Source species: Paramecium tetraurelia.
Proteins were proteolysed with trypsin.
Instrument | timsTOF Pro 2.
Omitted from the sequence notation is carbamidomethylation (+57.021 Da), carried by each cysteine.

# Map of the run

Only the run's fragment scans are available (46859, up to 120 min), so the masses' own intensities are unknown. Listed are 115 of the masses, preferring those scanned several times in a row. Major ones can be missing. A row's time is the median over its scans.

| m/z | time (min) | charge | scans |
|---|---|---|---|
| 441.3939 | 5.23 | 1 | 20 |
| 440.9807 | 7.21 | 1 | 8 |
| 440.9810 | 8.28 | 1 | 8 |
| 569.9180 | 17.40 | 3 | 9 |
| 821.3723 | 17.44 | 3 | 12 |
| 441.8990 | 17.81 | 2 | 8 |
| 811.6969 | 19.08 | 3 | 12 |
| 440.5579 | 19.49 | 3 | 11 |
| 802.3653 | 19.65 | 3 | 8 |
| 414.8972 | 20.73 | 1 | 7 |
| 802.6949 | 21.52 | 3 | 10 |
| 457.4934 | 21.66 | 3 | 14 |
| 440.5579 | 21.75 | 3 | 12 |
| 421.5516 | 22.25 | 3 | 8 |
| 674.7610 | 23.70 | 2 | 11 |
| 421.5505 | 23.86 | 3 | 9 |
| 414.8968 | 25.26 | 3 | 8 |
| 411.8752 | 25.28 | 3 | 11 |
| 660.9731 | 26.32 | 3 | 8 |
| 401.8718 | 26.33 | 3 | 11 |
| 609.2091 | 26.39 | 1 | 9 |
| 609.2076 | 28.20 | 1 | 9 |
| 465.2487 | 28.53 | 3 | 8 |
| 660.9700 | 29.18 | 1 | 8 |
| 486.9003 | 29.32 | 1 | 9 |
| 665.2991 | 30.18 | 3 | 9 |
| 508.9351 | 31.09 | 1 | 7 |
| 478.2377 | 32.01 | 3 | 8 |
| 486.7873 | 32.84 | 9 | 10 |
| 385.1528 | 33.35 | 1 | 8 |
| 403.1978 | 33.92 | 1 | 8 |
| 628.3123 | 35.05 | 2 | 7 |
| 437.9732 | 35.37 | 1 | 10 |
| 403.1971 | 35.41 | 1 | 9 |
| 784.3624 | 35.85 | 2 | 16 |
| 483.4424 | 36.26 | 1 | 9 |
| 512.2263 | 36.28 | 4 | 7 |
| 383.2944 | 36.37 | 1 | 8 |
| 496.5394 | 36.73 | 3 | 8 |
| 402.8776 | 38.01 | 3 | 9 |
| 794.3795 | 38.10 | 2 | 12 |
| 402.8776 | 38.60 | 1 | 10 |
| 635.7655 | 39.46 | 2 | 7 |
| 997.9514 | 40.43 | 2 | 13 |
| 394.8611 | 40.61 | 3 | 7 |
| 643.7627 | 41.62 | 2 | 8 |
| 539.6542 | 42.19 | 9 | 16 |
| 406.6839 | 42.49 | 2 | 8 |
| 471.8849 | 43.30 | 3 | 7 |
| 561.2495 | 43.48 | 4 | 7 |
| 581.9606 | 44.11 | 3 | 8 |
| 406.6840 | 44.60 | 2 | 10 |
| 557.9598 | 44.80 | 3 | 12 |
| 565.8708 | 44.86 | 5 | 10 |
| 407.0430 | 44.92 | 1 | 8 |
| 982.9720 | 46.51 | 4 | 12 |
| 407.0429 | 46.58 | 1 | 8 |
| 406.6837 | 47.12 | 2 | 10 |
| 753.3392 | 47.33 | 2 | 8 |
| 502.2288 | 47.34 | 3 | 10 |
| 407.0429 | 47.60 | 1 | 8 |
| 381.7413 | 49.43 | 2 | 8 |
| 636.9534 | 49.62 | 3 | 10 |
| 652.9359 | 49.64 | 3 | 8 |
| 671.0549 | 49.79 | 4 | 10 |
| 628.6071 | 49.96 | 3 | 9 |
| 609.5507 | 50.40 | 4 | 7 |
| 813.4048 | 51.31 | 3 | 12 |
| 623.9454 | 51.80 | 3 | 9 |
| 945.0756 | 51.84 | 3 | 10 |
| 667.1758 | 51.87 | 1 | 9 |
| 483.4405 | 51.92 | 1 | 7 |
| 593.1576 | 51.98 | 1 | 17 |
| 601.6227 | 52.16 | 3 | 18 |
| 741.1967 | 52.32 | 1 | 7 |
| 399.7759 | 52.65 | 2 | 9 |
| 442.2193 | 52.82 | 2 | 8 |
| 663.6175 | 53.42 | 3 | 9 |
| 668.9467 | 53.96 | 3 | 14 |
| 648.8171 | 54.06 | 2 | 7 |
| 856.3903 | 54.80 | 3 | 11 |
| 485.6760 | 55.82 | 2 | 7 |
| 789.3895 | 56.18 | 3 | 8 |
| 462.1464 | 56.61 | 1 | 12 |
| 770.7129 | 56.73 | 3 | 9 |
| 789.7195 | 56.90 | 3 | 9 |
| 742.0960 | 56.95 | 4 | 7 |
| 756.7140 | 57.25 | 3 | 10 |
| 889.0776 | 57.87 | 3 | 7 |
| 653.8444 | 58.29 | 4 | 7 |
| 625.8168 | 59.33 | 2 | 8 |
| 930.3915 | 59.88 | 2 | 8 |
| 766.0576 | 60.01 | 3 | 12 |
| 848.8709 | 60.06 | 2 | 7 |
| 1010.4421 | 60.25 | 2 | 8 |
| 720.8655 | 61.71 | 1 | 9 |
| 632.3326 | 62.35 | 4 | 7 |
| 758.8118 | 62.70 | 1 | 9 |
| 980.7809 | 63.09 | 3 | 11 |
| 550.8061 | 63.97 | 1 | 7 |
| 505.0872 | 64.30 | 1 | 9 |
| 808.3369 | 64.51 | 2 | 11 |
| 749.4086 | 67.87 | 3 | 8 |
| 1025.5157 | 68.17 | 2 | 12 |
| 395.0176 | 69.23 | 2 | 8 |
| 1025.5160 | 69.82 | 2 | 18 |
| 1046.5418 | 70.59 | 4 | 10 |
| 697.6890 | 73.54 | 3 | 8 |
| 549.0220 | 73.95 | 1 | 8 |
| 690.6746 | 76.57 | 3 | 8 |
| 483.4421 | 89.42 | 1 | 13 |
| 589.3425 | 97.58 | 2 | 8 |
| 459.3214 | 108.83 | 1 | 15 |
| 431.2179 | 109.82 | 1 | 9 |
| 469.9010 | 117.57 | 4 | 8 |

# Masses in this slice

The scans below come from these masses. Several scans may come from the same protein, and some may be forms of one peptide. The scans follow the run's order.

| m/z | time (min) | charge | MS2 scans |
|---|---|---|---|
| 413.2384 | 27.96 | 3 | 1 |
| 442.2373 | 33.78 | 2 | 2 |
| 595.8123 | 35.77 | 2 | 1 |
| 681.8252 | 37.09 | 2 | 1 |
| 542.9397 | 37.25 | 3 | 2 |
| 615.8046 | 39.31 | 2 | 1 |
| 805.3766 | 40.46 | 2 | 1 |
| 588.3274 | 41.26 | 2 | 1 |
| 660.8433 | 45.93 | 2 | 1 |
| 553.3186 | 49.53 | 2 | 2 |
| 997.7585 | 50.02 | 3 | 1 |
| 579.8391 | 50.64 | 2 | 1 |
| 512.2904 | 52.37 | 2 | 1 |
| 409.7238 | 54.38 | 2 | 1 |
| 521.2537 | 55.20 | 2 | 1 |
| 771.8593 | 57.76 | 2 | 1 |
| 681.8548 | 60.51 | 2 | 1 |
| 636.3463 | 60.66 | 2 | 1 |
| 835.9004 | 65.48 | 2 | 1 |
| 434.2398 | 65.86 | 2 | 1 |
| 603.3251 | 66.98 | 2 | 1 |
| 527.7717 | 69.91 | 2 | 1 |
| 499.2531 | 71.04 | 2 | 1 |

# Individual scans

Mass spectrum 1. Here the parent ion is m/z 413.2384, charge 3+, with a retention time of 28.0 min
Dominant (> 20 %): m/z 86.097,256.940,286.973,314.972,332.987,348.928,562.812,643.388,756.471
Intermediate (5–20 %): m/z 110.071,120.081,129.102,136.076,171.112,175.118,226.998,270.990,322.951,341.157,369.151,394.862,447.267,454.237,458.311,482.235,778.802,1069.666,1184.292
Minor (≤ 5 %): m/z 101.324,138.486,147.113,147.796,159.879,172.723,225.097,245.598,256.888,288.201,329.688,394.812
Ion assignments:
175.12 → y1
288.20 → y2
458.31 → y4
643.39 → y6
756.47 → y7
447.27 → y8++
562.81 → y11++
171.11 → b2
482.24 → b5
454.24 → a5
225.10 → int(SH)
369.15 → int(GSSH)
86.10 → immonium L/I
110.07 → immonium H
What it could be:
* LGSSHLGQAVLR: 99%

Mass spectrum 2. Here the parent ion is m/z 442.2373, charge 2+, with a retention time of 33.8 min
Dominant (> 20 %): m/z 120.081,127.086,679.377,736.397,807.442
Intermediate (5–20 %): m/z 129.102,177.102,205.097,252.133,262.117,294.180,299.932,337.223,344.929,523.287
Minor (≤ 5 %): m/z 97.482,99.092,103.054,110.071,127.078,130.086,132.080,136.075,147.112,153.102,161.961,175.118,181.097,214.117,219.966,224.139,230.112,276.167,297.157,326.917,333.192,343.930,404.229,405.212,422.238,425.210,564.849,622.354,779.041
Ion assignments:
147.11 → y1
294.18 → y2
422.24 → y3
523.29 → y4
622.35 → y5
679.38 → y6
736.40 → y7
205.10 → b2
262.12 → b3
129.10 → y1-H2O
130.09 → y1-NH3
404.23 → y3-H2O
405.21 → y3-NH3
177.10 → a2
214.12 → int(GGV)
230.11 → int(TQ)
120.08 → immonium F
What it could be:
* FGGVTQFK: 99%

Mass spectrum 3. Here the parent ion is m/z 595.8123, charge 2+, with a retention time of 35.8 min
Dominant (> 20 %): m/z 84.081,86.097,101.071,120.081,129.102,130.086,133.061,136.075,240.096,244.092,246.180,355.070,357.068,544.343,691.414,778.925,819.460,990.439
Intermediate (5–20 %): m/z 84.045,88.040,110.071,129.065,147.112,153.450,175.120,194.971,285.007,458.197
Ion assignments:
147.11 → y1
246.18 → y2
544.34 → y5
691.41 → y6
819.46 → y7
244.09 → b2
129.10 → y1-H2O
130.09 → y1-NH3
88.04 → a1
84.05 → immonium Q-NH3
84.08 → immonium K-NH3
101.07 → immonium Q
120.08 → immonium F
What it could be:
* DQQQFAQVVK: 95%

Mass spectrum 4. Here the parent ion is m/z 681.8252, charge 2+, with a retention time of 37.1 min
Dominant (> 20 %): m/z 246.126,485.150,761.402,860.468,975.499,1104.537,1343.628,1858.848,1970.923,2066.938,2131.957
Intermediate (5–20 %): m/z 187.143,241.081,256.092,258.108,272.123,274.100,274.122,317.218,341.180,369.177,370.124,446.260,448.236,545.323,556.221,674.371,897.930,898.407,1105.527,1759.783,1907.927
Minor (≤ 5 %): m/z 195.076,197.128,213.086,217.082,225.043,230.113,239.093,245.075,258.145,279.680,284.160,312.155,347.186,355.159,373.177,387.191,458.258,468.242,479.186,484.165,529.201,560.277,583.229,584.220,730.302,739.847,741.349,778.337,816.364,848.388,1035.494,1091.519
Ion assignments:
317.22 → y3
446.26 → y4
545.32 → y5
674.37 → y6
761.40 → y7
860.47 → y8
975.50 → y9
1104.54 → y10
258.11 → b2
241.08 → b2-NH3
370.12 → b3-NH3
484.17 → b4-H2O
485.15 → b4-NH3
583.23 → b5-H2O
584.22 → b5-NH3
230.11 → a2
What it could be:
* QEEDVSEVEGLK with an M+1 precursor: 99%

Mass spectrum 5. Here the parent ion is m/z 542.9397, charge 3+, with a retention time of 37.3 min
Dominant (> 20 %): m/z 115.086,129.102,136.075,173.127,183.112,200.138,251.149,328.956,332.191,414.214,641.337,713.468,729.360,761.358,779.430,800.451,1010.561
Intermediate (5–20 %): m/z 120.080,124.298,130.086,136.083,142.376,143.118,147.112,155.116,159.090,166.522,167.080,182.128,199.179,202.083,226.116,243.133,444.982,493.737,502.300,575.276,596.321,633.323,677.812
Ion assignments:
147.11 → y1
332.19 → y3
575.28 → y5
761.36 → y6
493.74 → y8++
251.15 → b2
414.21 → b3
641.34 → b5
129.10 → y1-H2O
130.09 → y1-NH3
200.14 → y2-H2O
226.12 → int(PQ)
136.08 → immonium Y
159.09 → immonium W
What it could be:
* IHYLNPQWNENAK: 99%

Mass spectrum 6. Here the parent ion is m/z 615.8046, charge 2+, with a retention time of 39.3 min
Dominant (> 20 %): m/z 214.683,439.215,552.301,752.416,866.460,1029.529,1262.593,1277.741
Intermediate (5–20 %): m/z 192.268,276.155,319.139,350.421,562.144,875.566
Ion assignments:
276.16 → y2
439.22 → y3
552.30 → y4
752.42 → y6
866.46 → y7
1029.53 → y8
What it could be:
* GGSYNSILYEK: 99%

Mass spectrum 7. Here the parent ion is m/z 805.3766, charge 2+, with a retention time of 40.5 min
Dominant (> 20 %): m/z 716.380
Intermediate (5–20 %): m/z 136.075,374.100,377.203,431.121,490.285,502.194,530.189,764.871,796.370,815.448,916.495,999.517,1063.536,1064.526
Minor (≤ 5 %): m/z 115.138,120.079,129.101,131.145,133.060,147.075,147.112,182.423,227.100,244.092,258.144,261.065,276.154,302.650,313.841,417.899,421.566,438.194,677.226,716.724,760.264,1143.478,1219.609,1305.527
Ion assignments:
147.11 → y1
276.15 → y2
377.20 → y3
490.29 → y4
716.38 → y6
815.45 → y7
916.50 → y8
1063.54 → y9
1219.61 → y11
244.09 → b2
129.10 → y1-H2O
258.14 → y2-H2O
374.10 → b3-NH3
431.12 → b4-NH3
530.19 → b5-NH3
677.23 → b6-NH3
796.37 → parent-H2O++
227.10 → int(PE)
What it could be:
* QDM[+15.9949]GVM[+15.9949]TVPEITEK: 99%

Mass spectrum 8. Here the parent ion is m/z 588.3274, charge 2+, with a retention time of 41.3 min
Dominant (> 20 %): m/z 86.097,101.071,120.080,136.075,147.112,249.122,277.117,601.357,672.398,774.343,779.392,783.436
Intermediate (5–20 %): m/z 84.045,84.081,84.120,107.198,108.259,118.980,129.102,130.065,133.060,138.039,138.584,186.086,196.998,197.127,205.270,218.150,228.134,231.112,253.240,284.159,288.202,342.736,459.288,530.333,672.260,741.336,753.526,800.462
Ion assignments:
147.11 → y1
218.15 → y2
459.29 → y4
530.33 → y5
601.36 → y6
672.40 → y7
800.46 → y8
277.12 → b2
129.10 → y1-H2O
783.44 → y8-NH3
249.12 → a2
228.13 → int(VQ)
84.05 → immonium E-H2O
84.08 → immonium K-NH3
86.10 → immonium L/I
101.07 → immonium Q
120.08 → immonium F
What it could be:
* EFVQAAAQIAK: 95%

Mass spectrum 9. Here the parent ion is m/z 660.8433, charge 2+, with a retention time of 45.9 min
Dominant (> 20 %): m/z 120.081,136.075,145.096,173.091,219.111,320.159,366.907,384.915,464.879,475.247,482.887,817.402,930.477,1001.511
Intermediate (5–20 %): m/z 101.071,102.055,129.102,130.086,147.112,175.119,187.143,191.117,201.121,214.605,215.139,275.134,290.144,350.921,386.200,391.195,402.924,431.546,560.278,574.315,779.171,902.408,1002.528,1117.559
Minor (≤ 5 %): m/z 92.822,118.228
Ion assignments:
147.11 → y1
475.25 → y4
574.32 → y5
817.40 → y7
930.48 → y8
1001.51 → y9
173.09 → b2
320.16 → b3
391.20 → b4
129.10 → y1-H2O
130.09 → y1-NH3
386.20 → y3-H2O
145.10 → a2
191.12 → int(AF-CO)
219.11 → int(AF)
101.07 → immonium Q
102.06 → immonium E
120.08 → immonium F
What it could be:
* TAFALNEVAQEK: 99%

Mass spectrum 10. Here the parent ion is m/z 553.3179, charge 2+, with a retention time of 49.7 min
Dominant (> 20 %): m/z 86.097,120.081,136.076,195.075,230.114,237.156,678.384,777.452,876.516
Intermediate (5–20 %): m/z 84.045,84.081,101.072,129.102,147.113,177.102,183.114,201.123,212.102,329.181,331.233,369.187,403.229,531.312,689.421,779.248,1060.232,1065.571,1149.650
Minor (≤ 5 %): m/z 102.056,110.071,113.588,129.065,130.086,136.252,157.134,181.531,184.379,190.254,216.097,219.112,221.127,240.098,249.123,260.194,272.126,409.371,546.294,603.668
Ion assignments:
147.11 → y1
260.19 → y2
331.23 → y3
531.31 → y5
678.38 → y6
777.45 → y7
876.52 → y8
230.11 → b2
329.18 → b3
129.10 → y1-H2O
130.09 → y1-NH3
212.10 → b2-H2O
219.11 → int(FA)
84.05 → immonium E-H2O
84.08 → immonium K-NH3
86.10 → immonium L/I
101.07 → immonium Q
102.06 → immonium E
120.08 → immonium F
What it could be:
* TQVVFAEALK: 99%

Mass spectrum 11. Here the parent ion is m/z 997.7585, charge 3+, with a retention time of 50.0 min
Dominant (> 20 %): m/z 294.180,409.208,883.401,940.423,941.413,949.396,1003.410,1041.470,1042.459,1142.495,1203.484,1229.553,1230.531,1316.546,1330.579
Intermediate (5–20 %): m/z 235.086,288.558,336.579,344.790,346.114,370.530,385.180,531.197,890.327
Ion assignments:
294.18 → y2
409.21 → y3
883.40 → y7
940.42 → y8
1041.47 → y9
1142.50 → y10
1229.55 → y11
1330.58 → y12
531.20 → b6
890.33 → b9
1203.48 → b12
1316.55 → b13
1042.46 → y19-H2O++
346.11 → int(CGQ)
385.18 → int(AQNA)
What it could be:
* GATDADCQAQNALCGQTSTTGTNCVDFK: 90%

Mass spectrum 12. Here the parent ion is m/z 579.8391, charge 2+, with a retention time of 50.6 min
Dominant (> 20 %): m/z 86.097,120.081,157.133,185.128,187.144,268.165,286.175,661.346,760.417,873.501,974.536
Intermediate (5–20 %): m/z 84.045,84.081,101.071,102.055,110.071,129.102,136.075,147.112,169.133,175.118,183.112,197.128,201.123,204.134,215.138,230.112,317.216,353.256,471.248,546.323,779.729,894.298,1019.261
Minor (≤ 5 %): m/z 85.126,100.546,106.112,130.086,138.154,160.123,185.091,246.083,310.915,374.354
Ion assignments:
147.11 → y1
204.13 → y2
317.22 → y3
546.32 → y5
661.35 → y6
760.42 → y7
873.50 → y8
185.13 → b2
286.18 → b3
129.10 → y1-H2O
130.09 → y1-NH3
268.17 → b3-H2O
157.13 → a2
187.14 → int(LT-CO)
197.13 → int(LT-H2O)
215.14 → int(LT)
230.11 → int(TQ)
84.05 → immonium Q-NH3
84.08 → immonium K-NH3
86.10 → immonium L/I
101.07 → immonium Q
What it could be:
* ALTIVDTQLGK: 99%

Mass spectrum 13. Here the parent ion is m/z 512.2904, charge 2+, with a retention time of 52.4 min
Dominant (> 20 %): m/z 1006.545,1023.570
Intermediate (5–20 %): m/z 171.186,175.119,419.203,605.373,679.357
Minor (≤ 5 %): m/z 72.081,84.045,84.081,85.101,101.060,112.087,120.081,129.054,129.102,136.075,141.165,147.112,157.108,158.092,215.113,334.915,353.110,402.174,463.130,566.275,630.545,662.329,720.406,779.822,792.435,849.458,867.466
Ion assignments:
175.12 → y1
605.37 → y5
720.41 → y6
867.47 → y7
419.20 → b3
566.28 → b4
679.36 → b5
792.44 → b6
849.46 → b7
157.11 → y1-H2O
158.09 → y1-NH3
215.11 → y2-NH3
402.17 → b3-NH3
662.33 → b5-NH3
1023.57 → parent
112.09 → immonium R-NH3
120.08 → immonium F
What it could be:
* RFDFLIGR: 99%

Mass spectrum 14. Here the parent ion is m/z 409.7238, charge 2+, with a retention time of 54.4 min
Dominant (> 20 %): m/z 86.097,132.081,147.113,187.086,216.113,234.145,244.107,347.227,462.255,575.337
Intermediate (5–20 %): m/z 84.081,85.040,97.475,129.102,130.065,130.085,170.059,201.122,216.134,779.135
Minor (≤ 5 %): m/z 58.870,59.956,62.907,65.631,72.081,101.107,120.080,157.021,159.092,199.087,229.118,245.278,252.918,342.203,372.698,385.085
Ion assignments:
147.11 → y1
234.15 → y2
347.23 → y3
462.26 → y4
575.34 → y5
244.11 → b2
129.10 → y1-H2O
130.09 → y1-NH3
216.13 → y2-H2O
372.70 → y6-NH3++
216.11 → a2
201.12 → int(LS)
229.12 → int(LD)
342.20 → int(LDL)
84.08 → immonium K-NH3
86.10 → immonium L/I
101.11 → immonium K
159.09 → immonium W
What it could be:
* GWLDLSK: 65%
* GWLDISK: 30%

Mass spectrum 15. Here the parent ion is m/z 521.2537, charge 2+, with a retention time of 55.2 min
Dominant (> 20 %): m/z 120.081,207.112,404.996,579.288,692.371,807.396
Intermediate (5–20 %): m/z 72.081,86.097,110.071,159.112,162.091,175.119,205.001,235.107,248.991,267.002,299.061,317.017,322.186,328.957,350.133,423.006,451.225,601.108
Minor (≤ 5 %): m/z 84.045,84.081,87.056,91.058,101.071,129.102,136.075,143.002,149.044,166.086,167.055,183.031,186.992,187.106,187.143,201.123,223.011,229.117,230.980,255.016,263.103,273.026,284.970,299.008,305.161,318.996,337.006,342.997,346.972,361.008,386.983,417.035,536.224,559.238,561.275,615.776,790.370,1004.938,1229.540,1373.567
Ion assignments:
175.12 → y1
322.19 → y2
451.23 → y3
579.29 → y4
692.37 → y5
807.40 → y6
235.11 → b2
350.13 → b3
305.16 → y2-NH3
561.28 → y4-H2O
790.37 → y6-NH3
207.11 → a2
201.12 → int(DL-CO)
229.12 → int(DL)
263.10 → int(FD)
84.05 → immonium E-H2O
86.10 → immonium L/I
101.07 → immonium Q
120.08 → immonium F
What it could be:
* SFDLQEFR: 99%

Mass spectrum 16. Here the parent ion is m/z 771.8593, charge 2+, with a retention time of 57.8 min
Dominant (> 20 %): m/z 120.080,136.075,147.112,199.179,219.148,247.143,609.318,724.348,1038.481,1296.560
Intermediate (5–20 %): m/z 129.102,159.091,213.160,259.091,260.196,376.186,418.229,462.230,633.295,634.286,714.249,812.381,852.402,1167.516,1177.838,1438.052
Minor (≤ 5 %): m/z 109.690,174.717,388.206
Ion assignments:
147.11 → y1
260.20 → y2
609.32 → y5
724.35 → y6
852.40 → y7
1038.48 → y8
1167.52 → y9
1296.56 → y10
247.14 → b2
376.19 → b3
129.10 → y1-H2O
219.15 → a2
259.09 → int(EE)
120.08 → immonium F
136.08 → immonium Y
159.09 → immonium W
What it could be:
* FVEEWQDGYEIK: 99%

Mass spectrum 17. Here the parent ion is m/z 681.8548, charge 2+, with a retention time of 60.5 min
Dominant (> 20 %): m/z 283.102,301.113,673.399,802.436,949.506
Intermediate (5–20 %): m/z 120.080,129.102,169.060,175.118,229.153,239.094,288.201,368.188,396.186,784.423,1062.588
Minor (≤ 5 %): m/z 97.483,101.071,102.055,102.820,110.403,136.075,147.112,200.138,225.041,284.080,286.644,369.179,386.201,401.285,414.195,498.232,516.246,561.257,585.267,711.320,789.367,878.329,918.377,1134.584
Ion assignments:
175.12 → y1
288.20 → y2
401.29 → y3
673.40 → y6
802.44 → y7
949.51 → y8
1062.59 → y9
301.11 → b3
414.20 → b4
784.42 → y7-H2O
169.06 → b2-H2O
283.10 → b3-H2O
396.19 → b4-H2O
102.06 → a1
386.20 → a4
120.08 → immonium F
What it could be:
* EGNLFESNAILR: 99%

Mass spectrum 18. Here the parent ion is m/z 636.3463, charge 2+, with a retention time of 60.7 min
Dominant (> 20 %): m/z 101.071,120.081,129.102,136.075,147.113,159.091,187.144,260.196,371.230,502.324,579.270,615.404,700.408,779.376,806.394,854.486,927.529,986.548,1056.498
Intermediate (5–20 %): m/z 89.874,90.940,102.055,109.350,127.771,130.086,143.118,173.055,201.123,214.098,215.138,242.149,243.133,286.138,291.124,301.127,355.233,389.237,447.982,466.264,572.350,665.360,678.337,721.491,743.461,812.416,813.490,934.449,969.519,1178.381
Ion assignments:
147.11 → y1
260.20 → y2
389.24 → y3
502.32 → y4
615.40 → y5
743.46 → y6
986.55 → y8
173.06 → b2
286.14 → b3
129.10 → y1-H2O
130.09 → y1-NH3
371.23 → y3-H2O
854.49 → y7-NH3
969.52 → y8-NH3
355.23 → int(QLL)
101.07 → immonium Q
102.06 → immonium E
What it could be:
* GDLDQQLLEIK: 99%

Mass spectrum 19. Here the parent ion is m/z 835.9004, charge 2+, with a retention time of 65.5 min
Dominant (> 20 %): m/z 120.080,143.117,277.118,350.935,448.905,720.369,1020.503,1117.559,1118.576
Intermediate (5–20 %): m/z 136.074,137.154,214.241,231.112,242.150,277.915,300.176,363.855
Ion assignments:
720.37 → y6
1020.50 → y9
1117.56 → y10
277.12 → b2
120.08 → immonium F
136.07 → immonium Y
What it could be:
* FEYNPSNVVNAFNR: 85%

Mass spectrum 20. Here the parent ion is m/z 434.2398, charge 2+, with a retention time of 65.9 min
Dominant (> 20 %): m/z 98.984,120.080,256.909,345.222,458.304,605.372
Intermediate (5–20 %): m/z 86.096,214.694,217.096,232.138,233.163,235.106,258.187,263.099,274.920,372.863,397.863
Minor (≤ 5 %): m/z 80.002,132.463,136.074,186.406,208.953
Ion assignments:
232.14 → y2
345.22 → y3
458.30 → y4
605.37 → y5
263.10 → b2
235.11 → a2
86.10 → immonium L/I
120.08 → immonium F
What it could be:
* FDFLIGR: 98%

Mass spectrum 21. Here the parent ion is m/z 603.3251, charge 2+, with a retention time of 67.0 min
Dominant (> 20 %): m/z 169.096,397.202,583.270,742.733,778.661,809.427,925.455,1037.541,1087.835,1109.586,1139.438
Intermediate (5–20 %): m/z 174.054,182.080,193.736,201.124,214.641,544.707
Ion assignments:
583.27 → y5
809.43 → y7
1037.54 → y9
169.10 → b2
397.20 → b4
What it could be:
* PAIDLISFSDK: 70%

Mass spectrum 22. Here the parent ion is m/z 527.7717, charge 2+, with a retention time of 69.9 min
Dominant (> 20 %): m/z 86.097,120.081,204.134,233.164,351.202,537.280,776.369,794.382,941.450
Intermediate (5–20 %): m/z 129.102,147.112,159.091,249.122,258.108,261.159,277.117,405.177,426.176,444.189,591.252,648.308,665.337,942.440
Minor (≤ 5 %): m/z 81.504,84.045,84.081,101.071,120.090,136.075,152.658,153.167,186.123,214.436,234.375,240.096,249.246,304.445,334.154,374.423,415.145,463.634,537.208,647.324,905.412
Ion assignments:
147.11 → y1
204.13 → y2
351.20 → y3
537.28 → y4
665.34 → y5
794.38 → y6
941.45 → y7
261.16 → b2
129.10 → y1-H2O
186.12 → y2-H2O
648.31 → y5-NH3
776.37 → y6-H2O
233.16 → a2
240.10 → int(EQ-H2O)
249.12 → int(FE-CO)
258.11 → int(EQ)
277.12 → int(FE)
334.15 → int(WF)
405.18 → int(FEQ)
426.18 → int(EQW-H2O)
444.19 → int(EQW)
591.25 → int(FEQW)
84.05 → immonium E-H2O
84.08 → immonium K-NH3
86.10 → immonium L/I
101.07 → immonium Q
120.08 → immonium F
159.09 → immonium W
What it could be:
* LFEQWFGK: 99%

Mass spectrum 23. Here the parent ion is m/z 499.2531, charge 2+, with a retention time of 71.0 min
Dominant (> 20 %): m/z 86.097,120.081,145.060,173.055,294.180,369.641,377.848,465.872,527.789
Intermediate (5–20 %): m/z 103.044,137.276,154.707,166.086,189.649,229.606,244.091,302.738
Ion assignments: none made
What it could be: not identified

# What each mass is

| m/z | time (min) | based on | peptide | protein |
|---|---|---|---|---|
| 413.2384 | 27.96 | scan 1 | LGSSHLGQAVLR | Uncharacterized protein (A0CZC5) |
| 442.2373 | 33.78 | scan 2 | FGGVTQFK | Uncharacterized protein (A0CZC5) |
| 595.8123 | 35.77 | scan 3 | DQQQFAQVVK | UBC core domain-containing protein (A0EBF3) |
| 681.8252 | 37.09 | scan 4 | QEEDVSEVEGLK with an M+1 precursor | Uncharacterized protein (A0ECB7) |
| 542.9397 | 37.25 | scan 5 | IHYLNPQWNENAK | Protein kinase domain-containing protein (A0DXA5) |
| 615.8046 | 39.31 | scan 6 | GGSYNSILYEK | UBC core domain-containing protein (A0EBF3) |
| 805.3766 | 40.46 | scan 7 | QDM[+15.9949]GVM[+15.9949]TVPEITEK | Uncharacterized protein (A0BJH4) |
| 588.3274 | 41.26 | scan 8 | EFVQAAAQIAK | Structural maintenance of chromosomes protein (A0D0A5) |
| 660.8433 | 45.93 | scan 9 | TAFALNEVAQEK | Uncharacterized protein (A0ECB7) |
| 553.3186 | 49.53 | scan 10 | TQVVFAEALK | Protein kinase domain-containing protein (A0DXA5) |
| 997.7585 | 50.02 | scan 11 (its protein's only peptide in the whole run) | GATDADCQAQNALCGQTSTTGTNCVDFK | mag3 (rests on one peptide) |
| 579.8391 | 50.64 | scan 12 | ALTIVDTQLGK | Uncharacterized protein (A0ECB7) |
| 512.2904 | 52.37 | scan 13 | RFDFLIGR | Uncharacterized protein (A0CZC5) |
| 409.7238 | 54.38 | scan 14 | GWLDLSK (I or L uncertain) | Uncharacterized protein (A0CZC5) |
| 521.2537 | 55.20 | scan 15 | SFDLQEFR | Protein kinase domain-containing protein (A0DXA5) |
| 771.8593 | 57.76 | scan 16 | FVEEWQDGYEIK | Protein kinase domain-containing protein (A0DXA5) |
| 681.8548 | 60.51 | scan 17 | EGNLFESNAILR | Uncharacterized protein (A0ECB7) |
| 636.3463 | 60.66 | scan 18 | GDLDQQLLEIK | Structural maintenance of chromosomes protein (A0D0A5) |
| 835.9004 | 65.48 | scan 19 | FEYNPSNVVNAFNR | Uncharacterized protein (A0CZC5) |
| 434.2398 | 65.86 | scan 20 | FDFLIGR | Uncharacterized protein (A0CZC5) |
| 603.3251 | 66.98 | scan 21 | PAIDLISFSDK (uncertain) | Structural maintenance of chromosomes protein (A0D0A5), if the peptide is right |
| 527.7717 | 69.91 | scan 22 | LFEQWFGK | Uncharacterized protein (A0BJH4) |
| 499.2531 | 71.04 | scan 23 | unknown | - |

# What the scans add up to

- Scans 1, 2, 13, 14, 19 and 20: 6 peptides of Uncharacterized protein (GSPATT00011715001, A0CZC5). These scans cover residues 51-57, 110-129, 137-150 and 176-183 of its 310 residues.
- Scans 3 and 6: 2 peptides of UBC core domain-containing protein (GSPATT00025354001, A0EBF3). These scans cover residues 159-168 and 173-183 of its 185 residues.
- Scans 4, 9, 12 and 17: 4 peptides of Uncharacterized protein (GSPATT00025671001, A0ECB7). These scans cover residues 56-67, 130-140, 204-215 and 414-425 of its 433 residues.
- Scans 5, 10, 15 and 16: 4 peptides of Protein kinase domain-containing protein (GSPATT00021304001, A0DXA5). These scans cover residues 179-188, 221-232, 360-367 and 373-385 of its 620 residues.
- Scans 7 and 22: 2 peptides of Uncharacterized protein (GSPATT00029319001, A0BJH4). These scans cover residues 8-15 and 123-136 of its 174 residues.
- Scans 8 and 18: 2 peptides of Structural maintenance of chromosomes protein (GSPATT00012024001, A0D0A5). These scans cover residues 478-488 and 581-591 of its 1179 residues. Scan 21 may belong here too.